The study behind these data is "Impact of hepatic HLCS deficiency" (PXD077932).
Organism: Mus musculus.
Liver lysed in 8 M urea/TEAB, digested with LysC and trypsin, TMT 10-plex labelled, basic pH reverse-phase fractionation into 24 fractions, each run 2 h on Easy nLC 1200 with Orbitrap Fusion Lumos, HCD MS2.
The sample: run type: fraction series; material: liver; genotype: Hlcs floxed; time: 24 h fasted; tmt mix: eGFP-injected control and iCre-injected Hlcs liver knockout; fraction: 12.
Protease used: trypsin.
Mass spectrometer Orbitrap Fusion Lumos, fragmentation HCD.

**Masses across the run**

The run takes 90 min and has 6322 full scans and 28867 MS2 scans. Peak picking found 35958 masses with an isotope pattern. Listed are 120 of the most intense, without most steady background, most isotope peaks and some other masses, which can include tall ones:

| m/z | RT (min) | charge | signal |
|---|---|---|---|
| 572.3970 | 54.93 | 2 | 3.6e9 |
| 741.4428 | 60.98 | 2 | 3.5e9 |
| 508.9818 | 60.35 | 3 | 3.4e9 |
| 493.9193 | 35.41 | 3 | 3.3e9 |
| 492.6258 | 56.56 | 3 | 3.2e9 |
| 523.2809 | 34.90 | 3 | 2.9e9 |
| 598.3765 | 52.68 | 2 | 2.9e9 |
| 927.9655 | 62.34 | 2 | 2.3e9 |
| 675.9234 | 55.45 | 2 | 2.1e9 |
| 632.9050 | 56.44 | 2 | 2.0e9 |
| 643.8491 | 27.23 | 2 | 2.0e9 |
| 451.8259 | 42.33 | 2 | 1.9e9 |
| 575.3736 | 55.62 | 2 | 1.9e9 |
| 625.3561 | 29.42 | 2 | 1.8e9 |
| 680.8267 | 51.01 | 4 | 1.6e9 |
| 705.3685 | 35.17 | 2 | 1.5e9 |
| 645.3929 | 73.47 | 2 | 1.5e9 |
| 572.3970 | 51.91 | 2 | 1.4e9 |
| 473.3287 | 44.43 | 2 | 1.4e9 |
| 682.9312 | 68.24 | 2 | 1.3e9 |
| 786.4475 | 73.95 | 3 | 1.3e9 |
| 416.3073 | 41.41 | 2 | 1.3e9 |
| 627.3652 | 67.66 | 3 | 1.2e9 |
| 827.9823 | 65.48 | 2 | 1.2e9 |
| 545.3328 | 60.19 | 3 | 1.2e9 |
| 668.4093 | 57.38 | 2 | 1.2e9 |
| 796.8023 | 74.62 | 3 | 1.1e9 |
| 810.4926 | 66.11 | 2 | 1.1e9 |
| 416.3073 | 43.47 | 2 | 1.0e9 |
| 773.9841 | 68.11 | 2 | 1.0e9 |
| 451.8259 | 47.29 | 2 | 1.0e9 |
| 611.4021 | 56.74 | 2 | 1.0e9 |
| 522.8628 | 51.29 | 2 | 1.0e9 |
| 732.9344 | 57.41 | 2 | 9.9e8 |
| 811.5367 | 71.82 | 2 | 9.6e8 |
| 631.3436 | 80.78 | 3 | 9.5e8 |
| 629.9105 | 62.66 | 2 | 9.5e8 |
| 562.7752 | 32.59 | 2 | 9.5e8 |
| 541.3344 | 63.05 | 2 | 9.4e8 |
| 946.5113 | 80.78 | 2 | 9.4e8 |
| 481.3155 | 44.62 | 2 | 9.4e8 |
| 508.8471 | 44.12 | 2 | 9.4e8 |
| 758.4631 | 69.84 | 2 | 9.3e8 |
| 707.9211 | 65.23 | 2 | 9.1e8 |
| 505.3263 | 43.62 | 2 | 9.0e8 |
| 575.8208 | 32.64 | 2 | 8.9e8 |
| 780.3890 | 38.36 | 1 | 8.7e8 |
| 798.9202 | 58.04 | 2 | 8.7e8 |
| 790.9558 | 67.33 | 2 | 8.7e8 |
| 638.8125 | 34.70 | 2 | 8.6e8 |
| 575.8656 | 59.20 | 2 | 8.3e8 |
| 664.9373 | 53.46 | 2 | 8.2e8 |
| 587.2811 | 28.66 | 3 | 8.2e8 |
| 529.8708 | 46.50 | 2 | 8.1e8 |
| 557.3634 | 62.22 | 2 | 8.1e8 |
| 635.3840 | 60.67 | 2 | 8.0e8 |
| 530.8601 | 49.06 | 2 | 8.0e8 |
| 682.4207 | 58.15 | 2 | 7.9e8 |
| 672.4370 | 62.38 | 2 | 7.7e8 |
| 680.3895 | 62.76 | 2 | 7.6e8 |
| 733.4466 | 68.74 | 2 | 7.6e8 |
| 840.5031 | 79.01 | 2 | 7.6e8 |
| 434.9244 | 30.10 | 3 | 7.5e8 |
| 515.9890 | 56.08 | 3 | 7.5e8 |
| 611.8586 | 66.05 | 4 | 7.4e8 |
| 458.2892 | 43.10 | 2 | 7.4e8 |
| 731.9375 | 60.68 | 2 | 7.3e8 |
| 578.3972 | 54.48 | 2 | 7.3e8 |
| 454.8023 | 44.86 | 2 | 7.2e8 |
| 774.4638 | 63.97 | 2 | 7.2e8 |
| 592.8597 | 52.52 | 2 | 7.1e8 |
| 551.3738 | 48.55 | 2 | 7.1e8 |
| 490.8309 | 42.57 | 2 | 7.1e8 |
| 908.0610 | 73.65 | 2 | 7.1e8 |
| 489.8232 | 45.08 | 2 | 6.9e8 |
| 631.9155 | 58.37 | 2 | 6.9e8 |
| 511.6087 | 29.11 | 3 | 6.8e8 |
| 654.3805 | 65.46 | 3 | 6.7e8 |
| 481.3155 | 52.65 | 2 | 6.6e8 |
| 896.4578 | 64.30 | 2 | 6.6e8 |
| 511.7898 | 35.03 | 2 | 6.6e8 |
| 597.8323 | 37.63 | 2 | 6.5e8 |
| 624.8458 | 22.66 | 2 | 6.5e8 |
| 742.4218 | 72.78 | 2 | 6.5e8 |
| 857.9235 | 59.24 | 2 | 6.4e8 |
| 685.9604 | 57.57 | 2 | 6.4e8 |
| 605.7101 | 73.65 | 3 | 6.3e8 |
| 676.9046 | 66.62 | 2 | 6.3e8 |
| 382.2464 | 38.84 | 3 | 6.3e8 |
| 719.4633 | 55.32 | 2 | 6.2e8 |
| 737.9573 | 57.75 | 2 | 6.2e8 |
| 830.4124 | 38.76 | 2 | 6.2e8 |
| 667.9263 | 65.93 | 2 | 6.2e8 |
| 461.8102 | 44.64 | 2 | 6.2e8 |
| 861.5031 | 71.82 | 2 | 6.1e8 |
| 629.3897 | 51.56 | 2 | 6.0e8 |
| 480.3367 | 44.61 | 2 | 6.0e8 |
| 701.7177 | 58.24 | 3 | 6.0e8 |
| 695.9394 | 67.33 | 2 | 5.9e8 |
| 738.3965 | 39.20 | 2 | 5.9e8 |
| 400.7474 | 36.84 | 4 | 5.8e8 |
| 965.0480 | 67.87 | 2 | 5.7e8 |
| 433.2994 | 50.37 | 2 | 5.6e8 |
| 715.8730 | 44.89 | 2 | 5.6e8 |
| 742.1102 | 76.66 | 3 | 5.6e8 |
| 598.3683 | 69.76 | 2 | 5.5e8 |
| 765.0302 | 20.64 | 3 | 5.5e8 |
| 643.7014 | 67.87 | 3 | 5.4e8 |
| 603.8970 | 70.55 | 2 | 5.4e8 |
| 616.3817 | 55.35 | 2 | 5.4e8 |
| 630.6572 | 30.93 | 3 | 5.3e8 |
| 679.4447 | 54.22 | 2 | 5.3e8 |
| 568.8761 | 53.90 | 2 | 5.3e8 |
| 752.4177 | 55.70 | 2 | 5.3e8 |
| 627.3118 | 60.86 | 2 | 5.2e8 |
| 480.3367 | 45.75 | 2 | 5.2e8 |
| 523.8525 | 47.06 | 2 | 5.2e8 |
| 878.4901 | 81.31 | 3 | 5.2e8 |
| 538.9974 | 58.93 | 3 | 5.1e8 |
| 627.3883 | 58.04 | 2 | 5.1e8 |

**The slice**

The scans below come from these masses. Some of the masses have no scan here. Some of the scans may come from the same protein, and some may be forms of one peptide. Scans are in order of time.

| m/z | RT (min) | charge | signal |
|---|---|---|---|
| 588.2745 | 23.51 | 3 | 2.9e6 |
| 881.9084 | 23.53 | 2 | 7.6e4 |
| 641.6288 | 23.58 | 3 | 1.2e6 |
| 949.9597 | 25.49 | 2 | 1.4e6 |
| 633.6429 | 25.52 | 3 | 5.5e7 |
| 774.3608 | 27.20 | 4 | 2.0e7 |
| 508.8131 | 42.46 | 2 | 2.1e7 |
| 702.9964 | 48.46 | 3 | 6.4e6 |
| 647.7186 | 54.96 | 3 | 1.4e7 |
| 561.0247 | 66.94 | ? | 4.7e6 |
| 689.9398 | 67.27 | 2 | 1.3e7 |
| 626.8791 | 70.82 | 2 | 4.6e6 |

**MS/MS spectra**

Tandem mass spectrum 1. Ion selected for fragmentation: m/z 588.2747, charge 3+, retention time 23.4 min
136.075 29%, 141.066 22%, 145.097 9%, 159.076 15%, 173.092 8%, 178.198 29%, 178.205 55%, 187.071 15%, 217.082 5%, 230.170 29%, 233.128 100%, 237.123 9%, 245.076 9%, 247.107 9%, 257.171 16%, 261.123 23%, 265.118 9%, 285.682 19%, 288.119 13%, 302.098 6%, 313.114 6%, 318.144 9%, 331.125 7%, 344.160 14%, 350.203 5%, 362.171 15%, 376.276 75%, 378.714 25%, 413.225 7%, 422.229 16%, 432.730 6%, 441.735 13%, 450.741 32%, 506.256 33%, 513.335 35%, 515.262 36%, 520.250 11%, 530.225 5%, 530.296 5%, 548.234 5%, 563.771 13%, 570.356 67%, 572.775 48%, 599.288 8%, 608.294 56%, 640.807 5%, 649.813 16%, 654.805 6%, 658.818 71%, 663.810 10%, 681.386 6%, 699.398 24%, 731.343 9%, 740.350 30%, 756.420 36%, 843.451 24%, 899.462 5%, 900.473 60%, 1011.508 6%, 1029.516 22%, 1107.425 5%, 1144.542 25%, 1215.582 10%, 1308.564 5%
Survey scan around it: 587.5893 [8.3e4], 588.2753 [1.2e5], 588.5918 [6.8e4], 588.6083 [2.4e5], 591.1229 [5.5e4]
ID: ADPYTADEGSGEGHK[+229.1629]
Chance of being right: 0.99
Other contenders: -
From: Ubiquitin carboxyl-terminal hydrolase 47 (Usp47, Q8BY87)
Peak assignments: 136.075 (Y immonium); 145.097 (int TA-CO); 159.076 (a2); 173.092 (int TA); 187.071 (b2); 217.082 (int DE-CO); 230.170 (whole tag); 233.128 (int PY-CO); 237.123 (int YT-CO); 245.076 (int DE); 247.107 (int YT-H2O); 257.171 (y2²⁺); 261.123 (int PY); 265.118 (int YT); 285.682 (y3²⁺); 288.119 (int TAD); 302.098 (int DEG); 331.125 (int EGSG); 344.160 (int PYT-H2O); 350.203 (y4²⁺); 362.171 (int PYT); 376.276 (y1); 378.714 (y5²⁺); 413.225 (y6-H2O²⁺); 422.229 (y6²⁺); 441.735 (y7-H2O²⁺); 450.741 (y7²⁺); 506.256 (y8-H2O²⁺); 513.335 (y2); 515.262 (y8²⁺); 530.225 (b5-H2O); 548.234 (b5); 563.771 (y9-H2O²⁺); 570.356 (y3); 572.775 (y9²⁺); 599.288 (y10-H2O²⁺); 608.294 (y10²⁺); 649.813 (y11-H2O²⁺); 658.818 (y11²⁺); 681.386 (y4-H2O); 699.398 (y4); 731.343 (y12-H2O²⁺); 740.350 (y12²⁺); 756.420 (y5); 843.451 (y6); 900.473 (y7); 1011.508 (y8-H2O); 1029.516 (y8); 1144.542 (y9); 1215.582 (y10)

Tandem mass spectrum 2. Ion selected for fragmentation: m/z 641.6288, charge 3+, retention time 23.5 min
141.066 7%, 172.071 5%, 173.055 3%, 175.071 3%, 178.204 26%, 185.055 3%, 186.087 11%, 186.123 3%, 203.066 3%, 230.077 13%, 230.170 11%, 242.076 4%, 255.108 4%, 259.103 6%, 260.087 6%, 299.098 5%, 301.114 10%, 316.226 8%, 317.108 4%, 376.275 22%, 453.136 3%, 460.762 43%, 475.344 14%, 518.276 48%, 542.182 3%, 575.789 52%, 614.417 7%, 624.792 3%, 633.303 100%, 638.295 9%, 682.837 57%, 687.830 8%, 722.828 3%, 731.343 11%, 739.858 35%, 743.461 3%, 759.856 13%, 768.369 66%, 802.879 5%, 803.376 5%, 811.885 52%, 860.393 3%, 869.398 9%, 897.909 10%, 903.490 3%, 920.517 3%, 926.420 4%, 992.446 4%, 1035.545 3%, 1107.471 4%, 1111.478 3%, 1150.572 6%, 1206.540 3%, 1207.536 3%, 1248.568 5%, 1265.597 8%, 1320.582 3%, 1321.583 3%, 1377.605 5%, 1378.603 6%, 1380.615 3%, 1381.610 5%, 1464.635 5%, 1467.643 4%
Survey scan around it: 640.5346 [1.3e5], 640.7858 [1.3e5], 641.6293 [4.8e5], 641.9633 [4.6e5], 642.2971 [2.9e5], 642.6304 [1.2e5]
ID: AGGDSGNVDDDC[+57.0215]ERVK[+229.1629]
Chance of being right: 0.99
Other contenders: -
From: Ubiquitin carboxyl-terminal hydrolase 47 (Usp47, Q8BY87)
Peak assignments: 172.071 (int GN); 173.055 (int GD); 175.071 (int DS-CO); 185.055 (int DS-H2O); 186.087 (b3); 203.066 (int DS); 230.077 (int GGD); 230.170 (whole tag); 242.076 (int GDS-H2O); 259.103 (int SGN); 260.087 (int GDS); 301.114 (b4); 316.226 (y3²⁺); 317.108 (int GGDS); 376.275 (y1); 460.762 (y5²⁺); 475.344 (y2); 518.276 (y6²⁺); 542.182 (b7-NH3); 575.789 (y7²⁺); 614.417 (y3-NH3); 624.792 (y8-NH3²⁺); 633.303 (y8²⁺); 682.837 (y9²⁺); 731.343 (y10-NH3²⁺); 739.858 (y10²⁺); 743.461 (y4-NH3); 759.856 (y11-NH3²⁺); 768.369 (y11²⁺); 802.879 (y12-H2O²⁺); 803.376 (y12-NH3²⁺); 811.885 (y12²⁺); 860.393 (y13-H2O²⁺); 869.398 (y13²⁺); 897.909 (y14²⁺); 903.490 (y5-NH3); 920.517 (y5); 926.420 (y15²⁺); 1035.545 (y6); 1150.572 (y7); 1248.568 (y8-NH3); 1265.597 (y8)

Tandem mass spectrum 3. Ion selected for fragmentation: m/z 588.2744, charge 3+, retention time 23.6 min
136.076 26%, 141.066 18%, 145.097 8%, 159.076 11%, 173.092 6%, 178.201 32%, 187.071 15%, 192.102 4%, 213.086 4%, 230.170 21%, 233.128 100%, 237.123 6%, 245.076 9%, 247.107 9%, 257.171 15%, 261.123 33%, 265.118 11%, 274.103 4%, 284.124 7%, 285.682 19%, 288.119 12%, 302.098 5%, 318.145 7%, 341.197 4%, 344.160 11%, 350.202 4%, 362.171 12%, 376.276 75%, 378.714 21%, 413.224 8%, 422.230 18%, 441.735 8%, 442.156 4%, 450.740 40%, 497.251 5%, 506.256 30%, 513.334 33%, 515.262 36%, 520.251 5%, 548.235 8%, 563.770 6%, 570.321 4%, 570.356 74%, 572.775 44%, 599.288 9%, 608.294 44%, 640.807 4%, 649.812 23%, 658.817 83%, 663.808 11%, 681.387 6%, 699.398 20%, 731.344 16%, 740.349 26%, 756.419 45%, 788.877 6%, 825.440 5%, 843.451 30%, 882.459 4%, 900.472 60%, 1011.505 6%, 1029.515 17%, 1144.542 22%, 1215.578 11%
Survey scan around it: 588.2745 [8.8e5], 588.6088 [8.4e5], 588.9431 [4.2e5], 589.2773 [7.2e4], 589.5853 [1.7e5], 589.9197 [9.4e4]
Same precursor as scan 1 and at about the same time. The peaks in common include that scan's y8, y8²⁺, y9, y9²⁺, y10, y10²⁺, y11²⁺ and y12²⁺.
ID: ADPYTADEGSGEGHK[+229.1629]
Chance of being right: 0.99
Other contenders: -
From: Ubiquitin carboxyl-terminal hydrolase 47 (Usp47, Q8BY87)
Peak assignments: 136.076 (Y immonium); 145.097 (int TA-CO); 159.076 (a2); 173.092 (int TA); 187.071 (b2); 213.086 (int DP); 230.170 (whole tag); 233.128 (int PY-CO); 237.123 (int YT-CO); 245.076 (int DE); 247.107 (int YT-H2O); 257.171 (y2²⁺); 261.123 (int PY); 265.118 (int YT); 274.103 (int EGS); 284.124 (b3); 285.682 (y3²⁺); 288.119 (int TAD); 302.098 (int DEG); 341.197 (y4-H2O²⁺); 344.160 (int PYT-H2O); 350.202 (y4²⁺); 362.171 (int PYT); 376.276 (y1); 378.714 (y5²⁺); 413.224 (y6-H2O²⁺); 422.230 (y6²⁺); 441.735 (y7-H2O²⁺); 450.740 (y7²⁺); 506.256 (y8-H2O²⁺); 513.334 (y2); 515.262 (y8²⁺); 548.235 (b5); 563.770 (y9-H2O²⁺); 570.356 (y3); 572.775 (y9²⁺); 599.288 (y10-H2O²⁺); 608.294 (y10²⁺); 649.812 (y11-H2O²⁺); 658.817 (y11²⁺); 681.387 (y4-H2O); 699.398 (y4); 731.344 (y12-H2O²⁺); 740.349 (y12²⁺); 756.419 (y5); 788.877 (y13²⁺); 825.440 (y6-H2O); 843.451 (y6); 882.459 (y7-H2O); 900.472 (y7); 1011.505 (y8-H2O); 1029.515 (y8); 1144.542 (y9); 1215.578 (y10)

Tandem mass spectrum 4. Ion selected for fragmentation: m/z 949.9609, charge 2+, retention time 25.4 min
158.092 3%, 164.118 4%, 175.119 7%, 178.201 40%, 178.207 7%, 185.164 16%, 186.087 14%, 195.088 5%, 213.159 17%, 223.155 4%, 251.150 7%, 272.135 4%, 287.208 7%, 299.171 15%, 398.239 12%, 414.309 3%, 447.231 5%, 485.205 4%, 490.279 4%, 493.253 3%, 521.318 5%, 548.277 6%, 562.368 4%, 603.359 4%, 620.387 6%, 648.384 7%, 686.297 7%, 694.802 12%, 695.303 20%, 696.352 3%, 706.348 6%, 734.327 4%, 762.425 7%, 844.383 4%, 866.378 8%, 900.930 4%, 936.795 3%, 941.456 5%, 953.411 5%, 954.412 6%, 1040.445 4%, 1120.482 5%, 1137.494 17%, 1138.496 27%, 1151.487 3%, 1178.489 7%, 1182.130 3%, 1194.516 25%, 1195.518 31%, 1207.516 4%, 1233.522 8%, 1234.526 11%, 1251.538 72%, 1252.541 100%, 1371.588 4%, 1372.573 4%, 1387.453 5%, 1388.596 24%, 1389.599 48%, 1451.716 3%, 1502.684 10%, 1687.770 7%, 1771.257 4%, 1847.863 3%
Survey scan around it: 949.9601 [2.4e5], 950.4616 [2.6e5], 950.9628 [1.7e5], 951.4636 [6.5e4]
ID: VLGQLHGGPSSC[+57.0215]SATGTNR
Chance of being right: 0.99
Other contenders: -
From: Protease 1 (P15636, Achromobacter lyticus), a common contaminant
Peak assignments: 158.092 (y1-NH3); 175.119 (y1); 185.164 (a2); 186.087 (int GQ); 195.088 (int HG); 213.159 (b2); 223.155 (int LH-CO); 251.150 (int LH); 272.135 (y2-NH3); 299.171 (int LGQ); 398.239 (b4); 447.231 (y4); 548.277 (y5); 620.387 (a6); 648.384 (b6); 694.802 (y14²⁺); 706.348 (y7); 762.425 (b8); 866.378 (y8); 953.411 (y9); 954.412 (y9+i); 1040.445 (y10); 1137.494 (y11); 1194.516 (y12); 1195.518 (y12+i); 1233.522 (y13-H2O); 1234.526 (y13-H2O+i); 1251.538 (y13); 1252.541 (y13+i); 1388.596 (y14)

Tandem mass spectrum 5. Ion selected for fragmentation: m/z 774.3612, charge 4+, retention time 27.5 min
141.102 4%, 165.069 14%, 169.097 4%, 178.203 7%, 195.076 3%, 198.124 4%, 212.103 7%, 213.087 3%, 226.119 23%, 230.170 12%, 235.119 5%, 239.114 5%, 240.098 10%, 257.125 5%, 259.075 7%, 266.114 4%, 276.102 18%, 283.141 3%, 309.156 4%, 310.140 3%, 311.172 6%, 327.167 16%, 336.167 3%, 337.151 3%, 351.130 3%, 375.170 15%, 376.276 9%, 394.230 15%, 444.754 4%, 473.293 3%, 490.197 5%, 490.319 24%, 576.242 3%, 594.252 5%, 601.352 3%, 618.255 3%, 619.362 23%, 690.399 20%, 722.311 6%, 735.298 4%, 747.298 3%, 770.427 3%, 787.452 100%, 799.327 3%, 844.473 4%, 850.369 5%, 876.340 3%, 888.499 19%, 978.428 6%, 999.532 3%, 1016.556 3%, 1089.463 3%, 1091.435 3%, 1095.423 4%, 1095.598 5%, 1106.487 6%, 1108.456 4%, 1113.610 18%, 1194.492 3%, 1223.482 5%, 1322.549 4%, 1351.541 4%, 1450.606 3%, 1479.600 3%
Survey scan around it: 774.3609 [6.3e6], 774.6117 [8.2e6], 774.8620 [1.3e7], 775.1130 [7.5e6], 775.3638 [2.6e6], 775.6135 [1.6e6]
ID: unknown

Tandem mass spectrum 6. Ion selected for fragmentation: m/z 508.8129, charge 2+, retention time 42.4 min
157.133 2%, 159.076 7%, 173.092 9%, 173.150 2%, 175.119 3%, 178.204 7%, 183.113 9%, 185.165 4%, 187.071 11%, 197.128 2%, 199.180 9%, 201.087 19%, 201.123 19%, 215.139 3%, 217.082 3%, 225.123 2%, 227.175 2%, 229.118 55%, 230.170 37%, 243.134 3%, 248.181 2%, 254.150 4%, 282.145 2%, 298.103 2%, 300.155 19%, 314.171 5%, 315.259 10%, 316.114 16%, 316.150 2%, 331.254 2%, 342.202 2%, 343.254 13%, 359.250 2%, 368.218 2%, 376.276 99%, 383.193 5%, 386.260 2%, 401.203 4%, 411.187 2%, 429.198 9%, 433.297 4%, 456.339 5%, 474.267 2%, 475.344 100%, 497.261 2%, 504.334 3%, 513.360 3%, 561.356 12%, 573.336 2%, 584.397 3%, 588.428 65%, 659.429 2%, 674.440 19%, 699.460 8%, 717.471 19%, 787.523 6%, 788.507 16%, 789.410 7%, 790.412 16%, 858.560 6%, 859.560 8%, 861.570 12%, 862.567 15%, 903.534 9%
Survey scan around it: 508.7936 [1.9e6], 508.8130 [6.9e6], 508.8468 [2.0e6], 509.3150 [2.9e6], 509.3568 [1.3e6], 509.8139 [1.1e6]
ID: LDAELVK[+229.1629]
Chance of being right: 0.99
Other contenders: -
From: Charged multivesicular body protein 5 (Chmp5, Q9D7S9)
Peak assignments: 159.076 (int DA-CO); 173.092 (int AE-CO); 187.071 (int DA); 201.087 (int AE); 201.123 (a2); 215.139 (int EL-CO); 225.123 (int EL-H2O); 229.118 (b2); 230.170 (whole tag); 243.134 (int EL); 282.145 (b3-H2O); 298.103 (int DAE-H2O); 300.155 (b3); 314.171 (int AEL); 316.114 (int DAE); 342.202 (int ELV); 359.250 (y1-NH3); 376.276 (y1); 401.203 (a4); 411.187 (b4-H2O); 429.198 (b4); 475.344 (y2); 588.428 (y3); 699.460 (y4-H2O); 717.471 (y4); 788.507 (y5); 903.534 (y6)

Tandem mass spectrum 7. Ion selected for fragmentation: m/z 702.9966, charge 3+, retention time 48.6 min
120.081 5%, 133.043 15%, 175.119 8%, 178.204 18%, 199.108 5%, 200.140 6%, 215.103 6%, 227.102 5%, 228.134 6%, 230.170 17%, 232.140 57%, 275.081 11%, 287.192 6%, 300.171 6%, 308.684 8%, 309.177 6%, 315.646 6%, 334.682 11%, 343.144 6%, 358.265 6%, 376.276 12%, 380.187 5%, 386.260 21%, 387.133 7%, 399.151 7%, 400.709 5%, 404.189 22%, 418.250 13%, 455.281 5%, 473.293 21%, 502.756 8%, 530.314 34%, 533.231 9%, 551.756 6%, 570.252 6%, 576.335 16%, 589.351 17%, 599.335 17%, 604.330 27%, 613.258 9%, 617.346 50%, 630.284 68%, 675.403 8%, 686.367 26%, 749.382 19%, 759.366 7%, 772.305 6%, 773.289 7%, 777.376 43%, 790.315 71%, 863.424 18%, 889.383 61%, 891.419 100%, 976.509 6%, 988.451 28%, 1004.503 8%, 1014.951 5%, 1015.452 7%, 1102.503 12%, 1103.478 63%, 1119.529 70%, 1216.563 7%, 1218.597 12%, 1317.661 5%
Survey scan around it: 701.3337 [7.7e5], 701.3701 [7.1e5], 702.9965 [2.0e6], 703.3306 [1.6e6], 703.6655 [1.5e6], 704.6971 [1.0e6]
ID: [+229.1629]-GVSGSC[+57.0215]NIDVVC[+57.0215]PEGDGR
Chance of being right: 0.99
Other contenders: -
From: Protease 1 (P15636, Achromobacter lyticus), a common contaminant
Peak assignments: 133.043 (C(cam) immonium); 175.119 (y1); 199.108 (int PE-CO); 200.140 (int NI-CO); 215.103 (int DV); 227.102 (int PE); 228.134 (int NI); 230.170 (whole tag); 232.140 (y2); 275.081 (int C[+57.0215]N); 287.192 (b1); 315.646 (y6²⁺); 358.265 (a2); 386.260 (b2); 387.133 (int C[+57.0215]PE); 399.151 (int PEGD); 404.189 (y4); 455.281 (b3-H2O); 473.293 (b3); 530.314 (b4); 533.231 (y5); 589.351 (a5); 599.335 (b5-H2O); 613.258 (y6-NH3); 617.346 (b5); 630.284 (y6); 749.382 (a6); 759.366 (b6-H2O); 772.305 (y7-H2O); 773.289 (y7-NH3); 777.376 (b6); 790.315 (y7); 863.424 (a7); 889.383 (y8); 891.419 (b7); 976.509 (a8); 988.451 (y9); 1004.503 (b8); 1102.503 (b9-NH3); 1103.478 (y10); 1119.529 (b9); 1216.563 (y11); 1218.597 (b10); 1317.661 (b11)

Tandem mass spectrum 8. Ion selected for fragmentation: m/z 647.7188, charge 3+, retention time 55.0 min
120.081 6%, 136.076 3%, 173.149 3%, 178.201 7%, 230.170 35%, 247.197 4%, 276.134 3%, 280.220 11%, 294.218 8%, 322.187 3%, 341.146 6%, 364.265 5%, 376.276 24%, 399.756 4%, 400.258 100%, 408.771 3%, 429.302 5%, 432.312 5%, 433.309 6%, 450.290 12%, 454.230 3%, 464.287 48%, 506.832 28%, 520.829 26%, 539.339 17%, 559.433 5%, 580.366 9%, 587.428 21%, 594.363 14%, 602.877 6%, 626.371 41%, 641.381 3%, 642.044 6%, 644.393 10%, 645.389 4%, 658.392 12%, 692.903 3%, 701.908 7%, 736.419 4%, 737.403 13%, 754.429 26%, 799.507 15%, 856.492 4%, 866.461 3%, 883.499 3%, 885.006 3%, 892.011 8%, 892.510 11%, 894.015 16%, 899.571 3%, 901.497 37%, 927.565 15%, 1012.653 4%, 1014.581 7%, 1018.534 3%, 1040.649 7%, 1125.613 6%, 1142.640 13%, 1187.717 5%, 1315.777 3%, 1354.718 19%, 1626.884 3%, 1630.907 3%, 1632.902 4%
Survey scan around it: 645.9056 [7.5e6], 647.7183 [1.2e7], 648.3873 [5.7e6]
ID: [+229.1629]-K[+229.1629]PDQIFQSYK[+229.1629]
Chance of being right: 0.99
Other contenders: -
From: Ubiquitin carboxyl-terminal hydrolase 47 (Usp47, Q8BY87)
Peak assignments: 120.081 (F immonium); 136.076 (Y immonium); 230.170 (whole tag); 276.134 (int FQ); 294.218 (b1²⁺); 341.146 (int PDQ); 376.276 (y1); 400.258 (b3²⁺); 454.230 (int PDQI); 464.287 (b4²⁺); 520.829 (b5²⁺); 539.339 (y2); 559.433 (a1); 587.428 (b1); 594.363 (b6²⁺); 626.371 (y3); 642.044 (parent-NH3³⁺); 658.392 (b7²⁺); 692.903 (b8-H2O²⁺); 701.908 (b8²⁺); 736.419 (y4-H2O); 737.403 (y4-NH3); 754.429 (y4); 799.507 (b3); 899.571 (a4); 901.497 (y5); 927.565 (b4); 1012.653 (a5); 1014.581 (y6); 1040.649 (b5); 1125.613 (y7-NH3); 1142.640 (y7); 1187.717 (b6); 1315.777 (b7); 1354.718 (y9)

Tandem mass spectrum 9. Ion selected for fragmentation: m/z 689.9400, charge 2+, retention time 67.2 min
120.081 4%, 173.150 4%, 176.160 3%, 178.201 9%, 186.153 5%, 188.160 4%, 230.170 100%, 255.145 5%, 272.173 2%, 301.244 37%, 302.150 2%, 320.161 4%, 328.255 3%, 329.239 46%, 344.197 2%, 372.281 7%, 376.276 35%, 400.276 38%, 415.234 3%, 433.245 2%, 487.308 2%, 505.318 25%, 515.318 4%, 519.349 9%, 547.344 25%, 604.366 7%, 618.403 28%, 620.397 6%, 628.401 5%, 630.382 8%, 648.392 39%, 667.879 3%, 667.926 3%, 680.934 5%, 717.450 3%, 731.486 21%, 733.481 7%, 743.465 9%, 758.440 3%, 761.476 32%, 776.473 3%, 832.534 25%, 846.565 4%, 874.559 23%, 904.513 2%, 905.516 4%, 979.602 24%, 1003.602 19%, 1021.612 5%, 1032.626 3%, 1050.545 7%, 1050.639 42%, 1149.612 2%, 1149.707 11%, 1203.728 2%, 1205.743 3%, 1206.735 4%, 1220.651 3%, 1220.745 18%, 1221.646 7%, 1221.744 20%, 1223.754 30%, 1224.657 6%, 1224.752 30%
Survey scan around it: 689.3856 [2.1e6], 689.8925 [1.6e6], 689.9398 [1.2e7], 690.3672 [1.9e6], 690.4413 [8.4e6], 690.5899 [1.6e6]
ID: [+229.1629]-VAFTLLEK[+229.1629]
Chance of being right: 0.99
Other contenders: -
From: Synaptobrevin homolog YKT6 (Ykt6, Q9CQW1)
Peak assignments: 120.081 (F immonium); 230.170 (whole tag); 301.244 (a1); 302.150 (int AFT-H2O); 320.161 (int AFT); 329.239 (b1); 372.281 (a2); 376.276 (y1); 400.276 (b2); 433.245 (int AFTL); 487.308 (y2-H2O); 505.318 (y2); 519.349 (a3); 547.344 (b3); 618.403 (y3); 620.397 (a4); 630.382 (b4-H2O); 648.392 (b4); 680.934 (parent-H2O²⁺); 731.486 (y4); 733.481 (a5); 743.465 (b5-H2O); 761.476 (b5); 832.534 (y5); 846.565 (a6); 874.559 (b6); 979.602 (y6); 1003.602 (b7); 1032.626 (y7-H2O); 1050.639 (y7)

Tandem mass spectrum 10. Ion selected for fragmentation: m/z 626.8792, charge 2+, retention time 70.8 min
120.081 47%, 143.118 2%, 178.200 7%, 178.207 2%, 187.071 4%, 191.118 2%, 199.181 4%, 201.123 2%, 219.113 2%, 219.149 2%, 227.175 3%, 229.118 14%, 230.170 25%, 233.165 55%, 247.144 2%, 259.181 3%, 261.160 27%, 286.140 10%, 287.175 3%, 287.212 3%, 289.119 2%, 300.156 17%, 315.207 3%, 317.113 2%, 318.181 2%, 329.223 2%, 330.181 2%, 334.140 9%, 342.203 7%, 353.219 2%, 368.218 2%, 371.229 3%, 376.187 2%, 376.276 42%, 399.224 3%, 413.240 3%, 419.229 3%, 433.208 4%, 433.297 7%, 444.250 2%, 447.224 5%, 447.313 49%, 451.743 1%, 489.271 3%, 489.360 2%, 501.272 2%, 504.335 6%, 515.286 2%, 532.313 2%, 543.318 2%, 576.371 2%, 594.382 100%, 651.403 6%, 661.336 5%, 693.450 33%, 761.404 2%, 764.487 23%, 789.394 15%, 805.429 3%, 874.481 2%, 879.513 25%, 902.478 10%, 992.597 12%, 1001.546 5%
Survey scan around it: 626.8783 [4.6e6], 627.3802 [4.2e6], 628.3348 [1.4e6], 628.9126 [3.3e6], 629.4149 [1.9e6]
ID: FLLDAVFAK[+229.1629]
Chance of being right: 0.99
Other contenders: -
From: Ubiquitin carboxyl-terminal hydrolase 47 (Usp47, Q8BY87)
Peak assignments: 120.081 (F immonium); 187.071 (int DA); 191.118 (int FA-CO); 199.181 (int LL-CO); 201.123 (int LD-CO); 219.113 (int FA); 219.149 (int VF-CO); 227.175 (int LL); 229.118 (int LD); 230.170 (whole tag); 233.165 (a2); 247.144 (int VF); 261.160 (b2); 286.140 (int DAV); 300.156 (int LDA); 318.181 (int AVF); 342.203 (int LLD); 376.276 (y1); 399.224 (int LDAV); 413.240 (int LLDA); 433.208 (int DAVF); 447.313 (y2); 489.271 (b4); 576.371 (y3-H2O); 594.382 (y3); 693.450 (y4); 764.487 (y5); 879.513 (y6); 992.597 (y7)

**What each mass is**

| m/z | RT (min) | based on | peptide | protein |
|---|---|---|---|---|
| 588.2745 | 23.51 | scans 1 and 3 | ADPYTADEGSGEGHK[+229.1629] | Usp47 |
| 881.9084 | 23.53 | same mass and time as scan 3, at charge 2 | ADPYTADEGSGEGHK[+229.1629] | Usp47 |
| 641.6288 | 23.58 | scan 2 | AGGDSGNVDDDC[+57.0215]ERVK[+229.1629] | Usp47 |
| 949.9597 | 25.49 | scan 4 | VLGQLHGGPSSC[+57.0215]SATGTNR | Protease 1 (P15636) of Achromobacter lyticus, a contaminant |
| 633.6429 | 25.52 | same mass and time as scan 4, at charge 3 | VLGQLHGGPSSC[+57.0215]SATGTNR | Protease 1 (P15636) of Achromobacter lyticus, a contaminant |
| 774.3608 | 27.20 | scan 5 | unknown | - |
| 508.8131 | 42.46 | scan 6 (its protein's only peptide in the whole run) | LDAELVK[+229.1629] | Chmp5 (rests on one peptide) |
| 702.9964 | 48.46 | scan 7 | [+229.1629]-GVSGSC[+57.0215]NIDVVC[+57.0215]PEGDGR | Protease 1 (P15636) of Achromobacter lyticus, a contaminant |
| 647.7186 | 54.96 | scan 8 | [+229.1629]-K[+229.1629]PDQIFQSYK[+229.1629] | Usp47 |
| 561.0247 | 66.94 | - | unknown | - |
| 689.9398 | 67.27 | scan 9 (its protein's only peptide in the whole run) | [+229.1629]-VAFTLLEK[+229.1629] | Ykt6 (rests on one peptide) |
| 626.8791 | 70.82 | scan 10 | FLLDAVFAK[+229.1629] | Usp47 |

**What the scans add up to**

- Scans 1, 2, 3, 8 and 10: 4 peptides of Ubiquitin carboxyl-terminal hydrolase 47 (Usp47, Q8BY87). These scans cover residues 701-710, 845-860, 1037-1051 and 1141-1149 of its 1376 residues.
- Scans 4 and 7: 2 peptides of Protease 1 (P15636, Achromobacter lyticus), a common contaminant. These scans cover residues 206-223 and 410-428 of its 653 residues.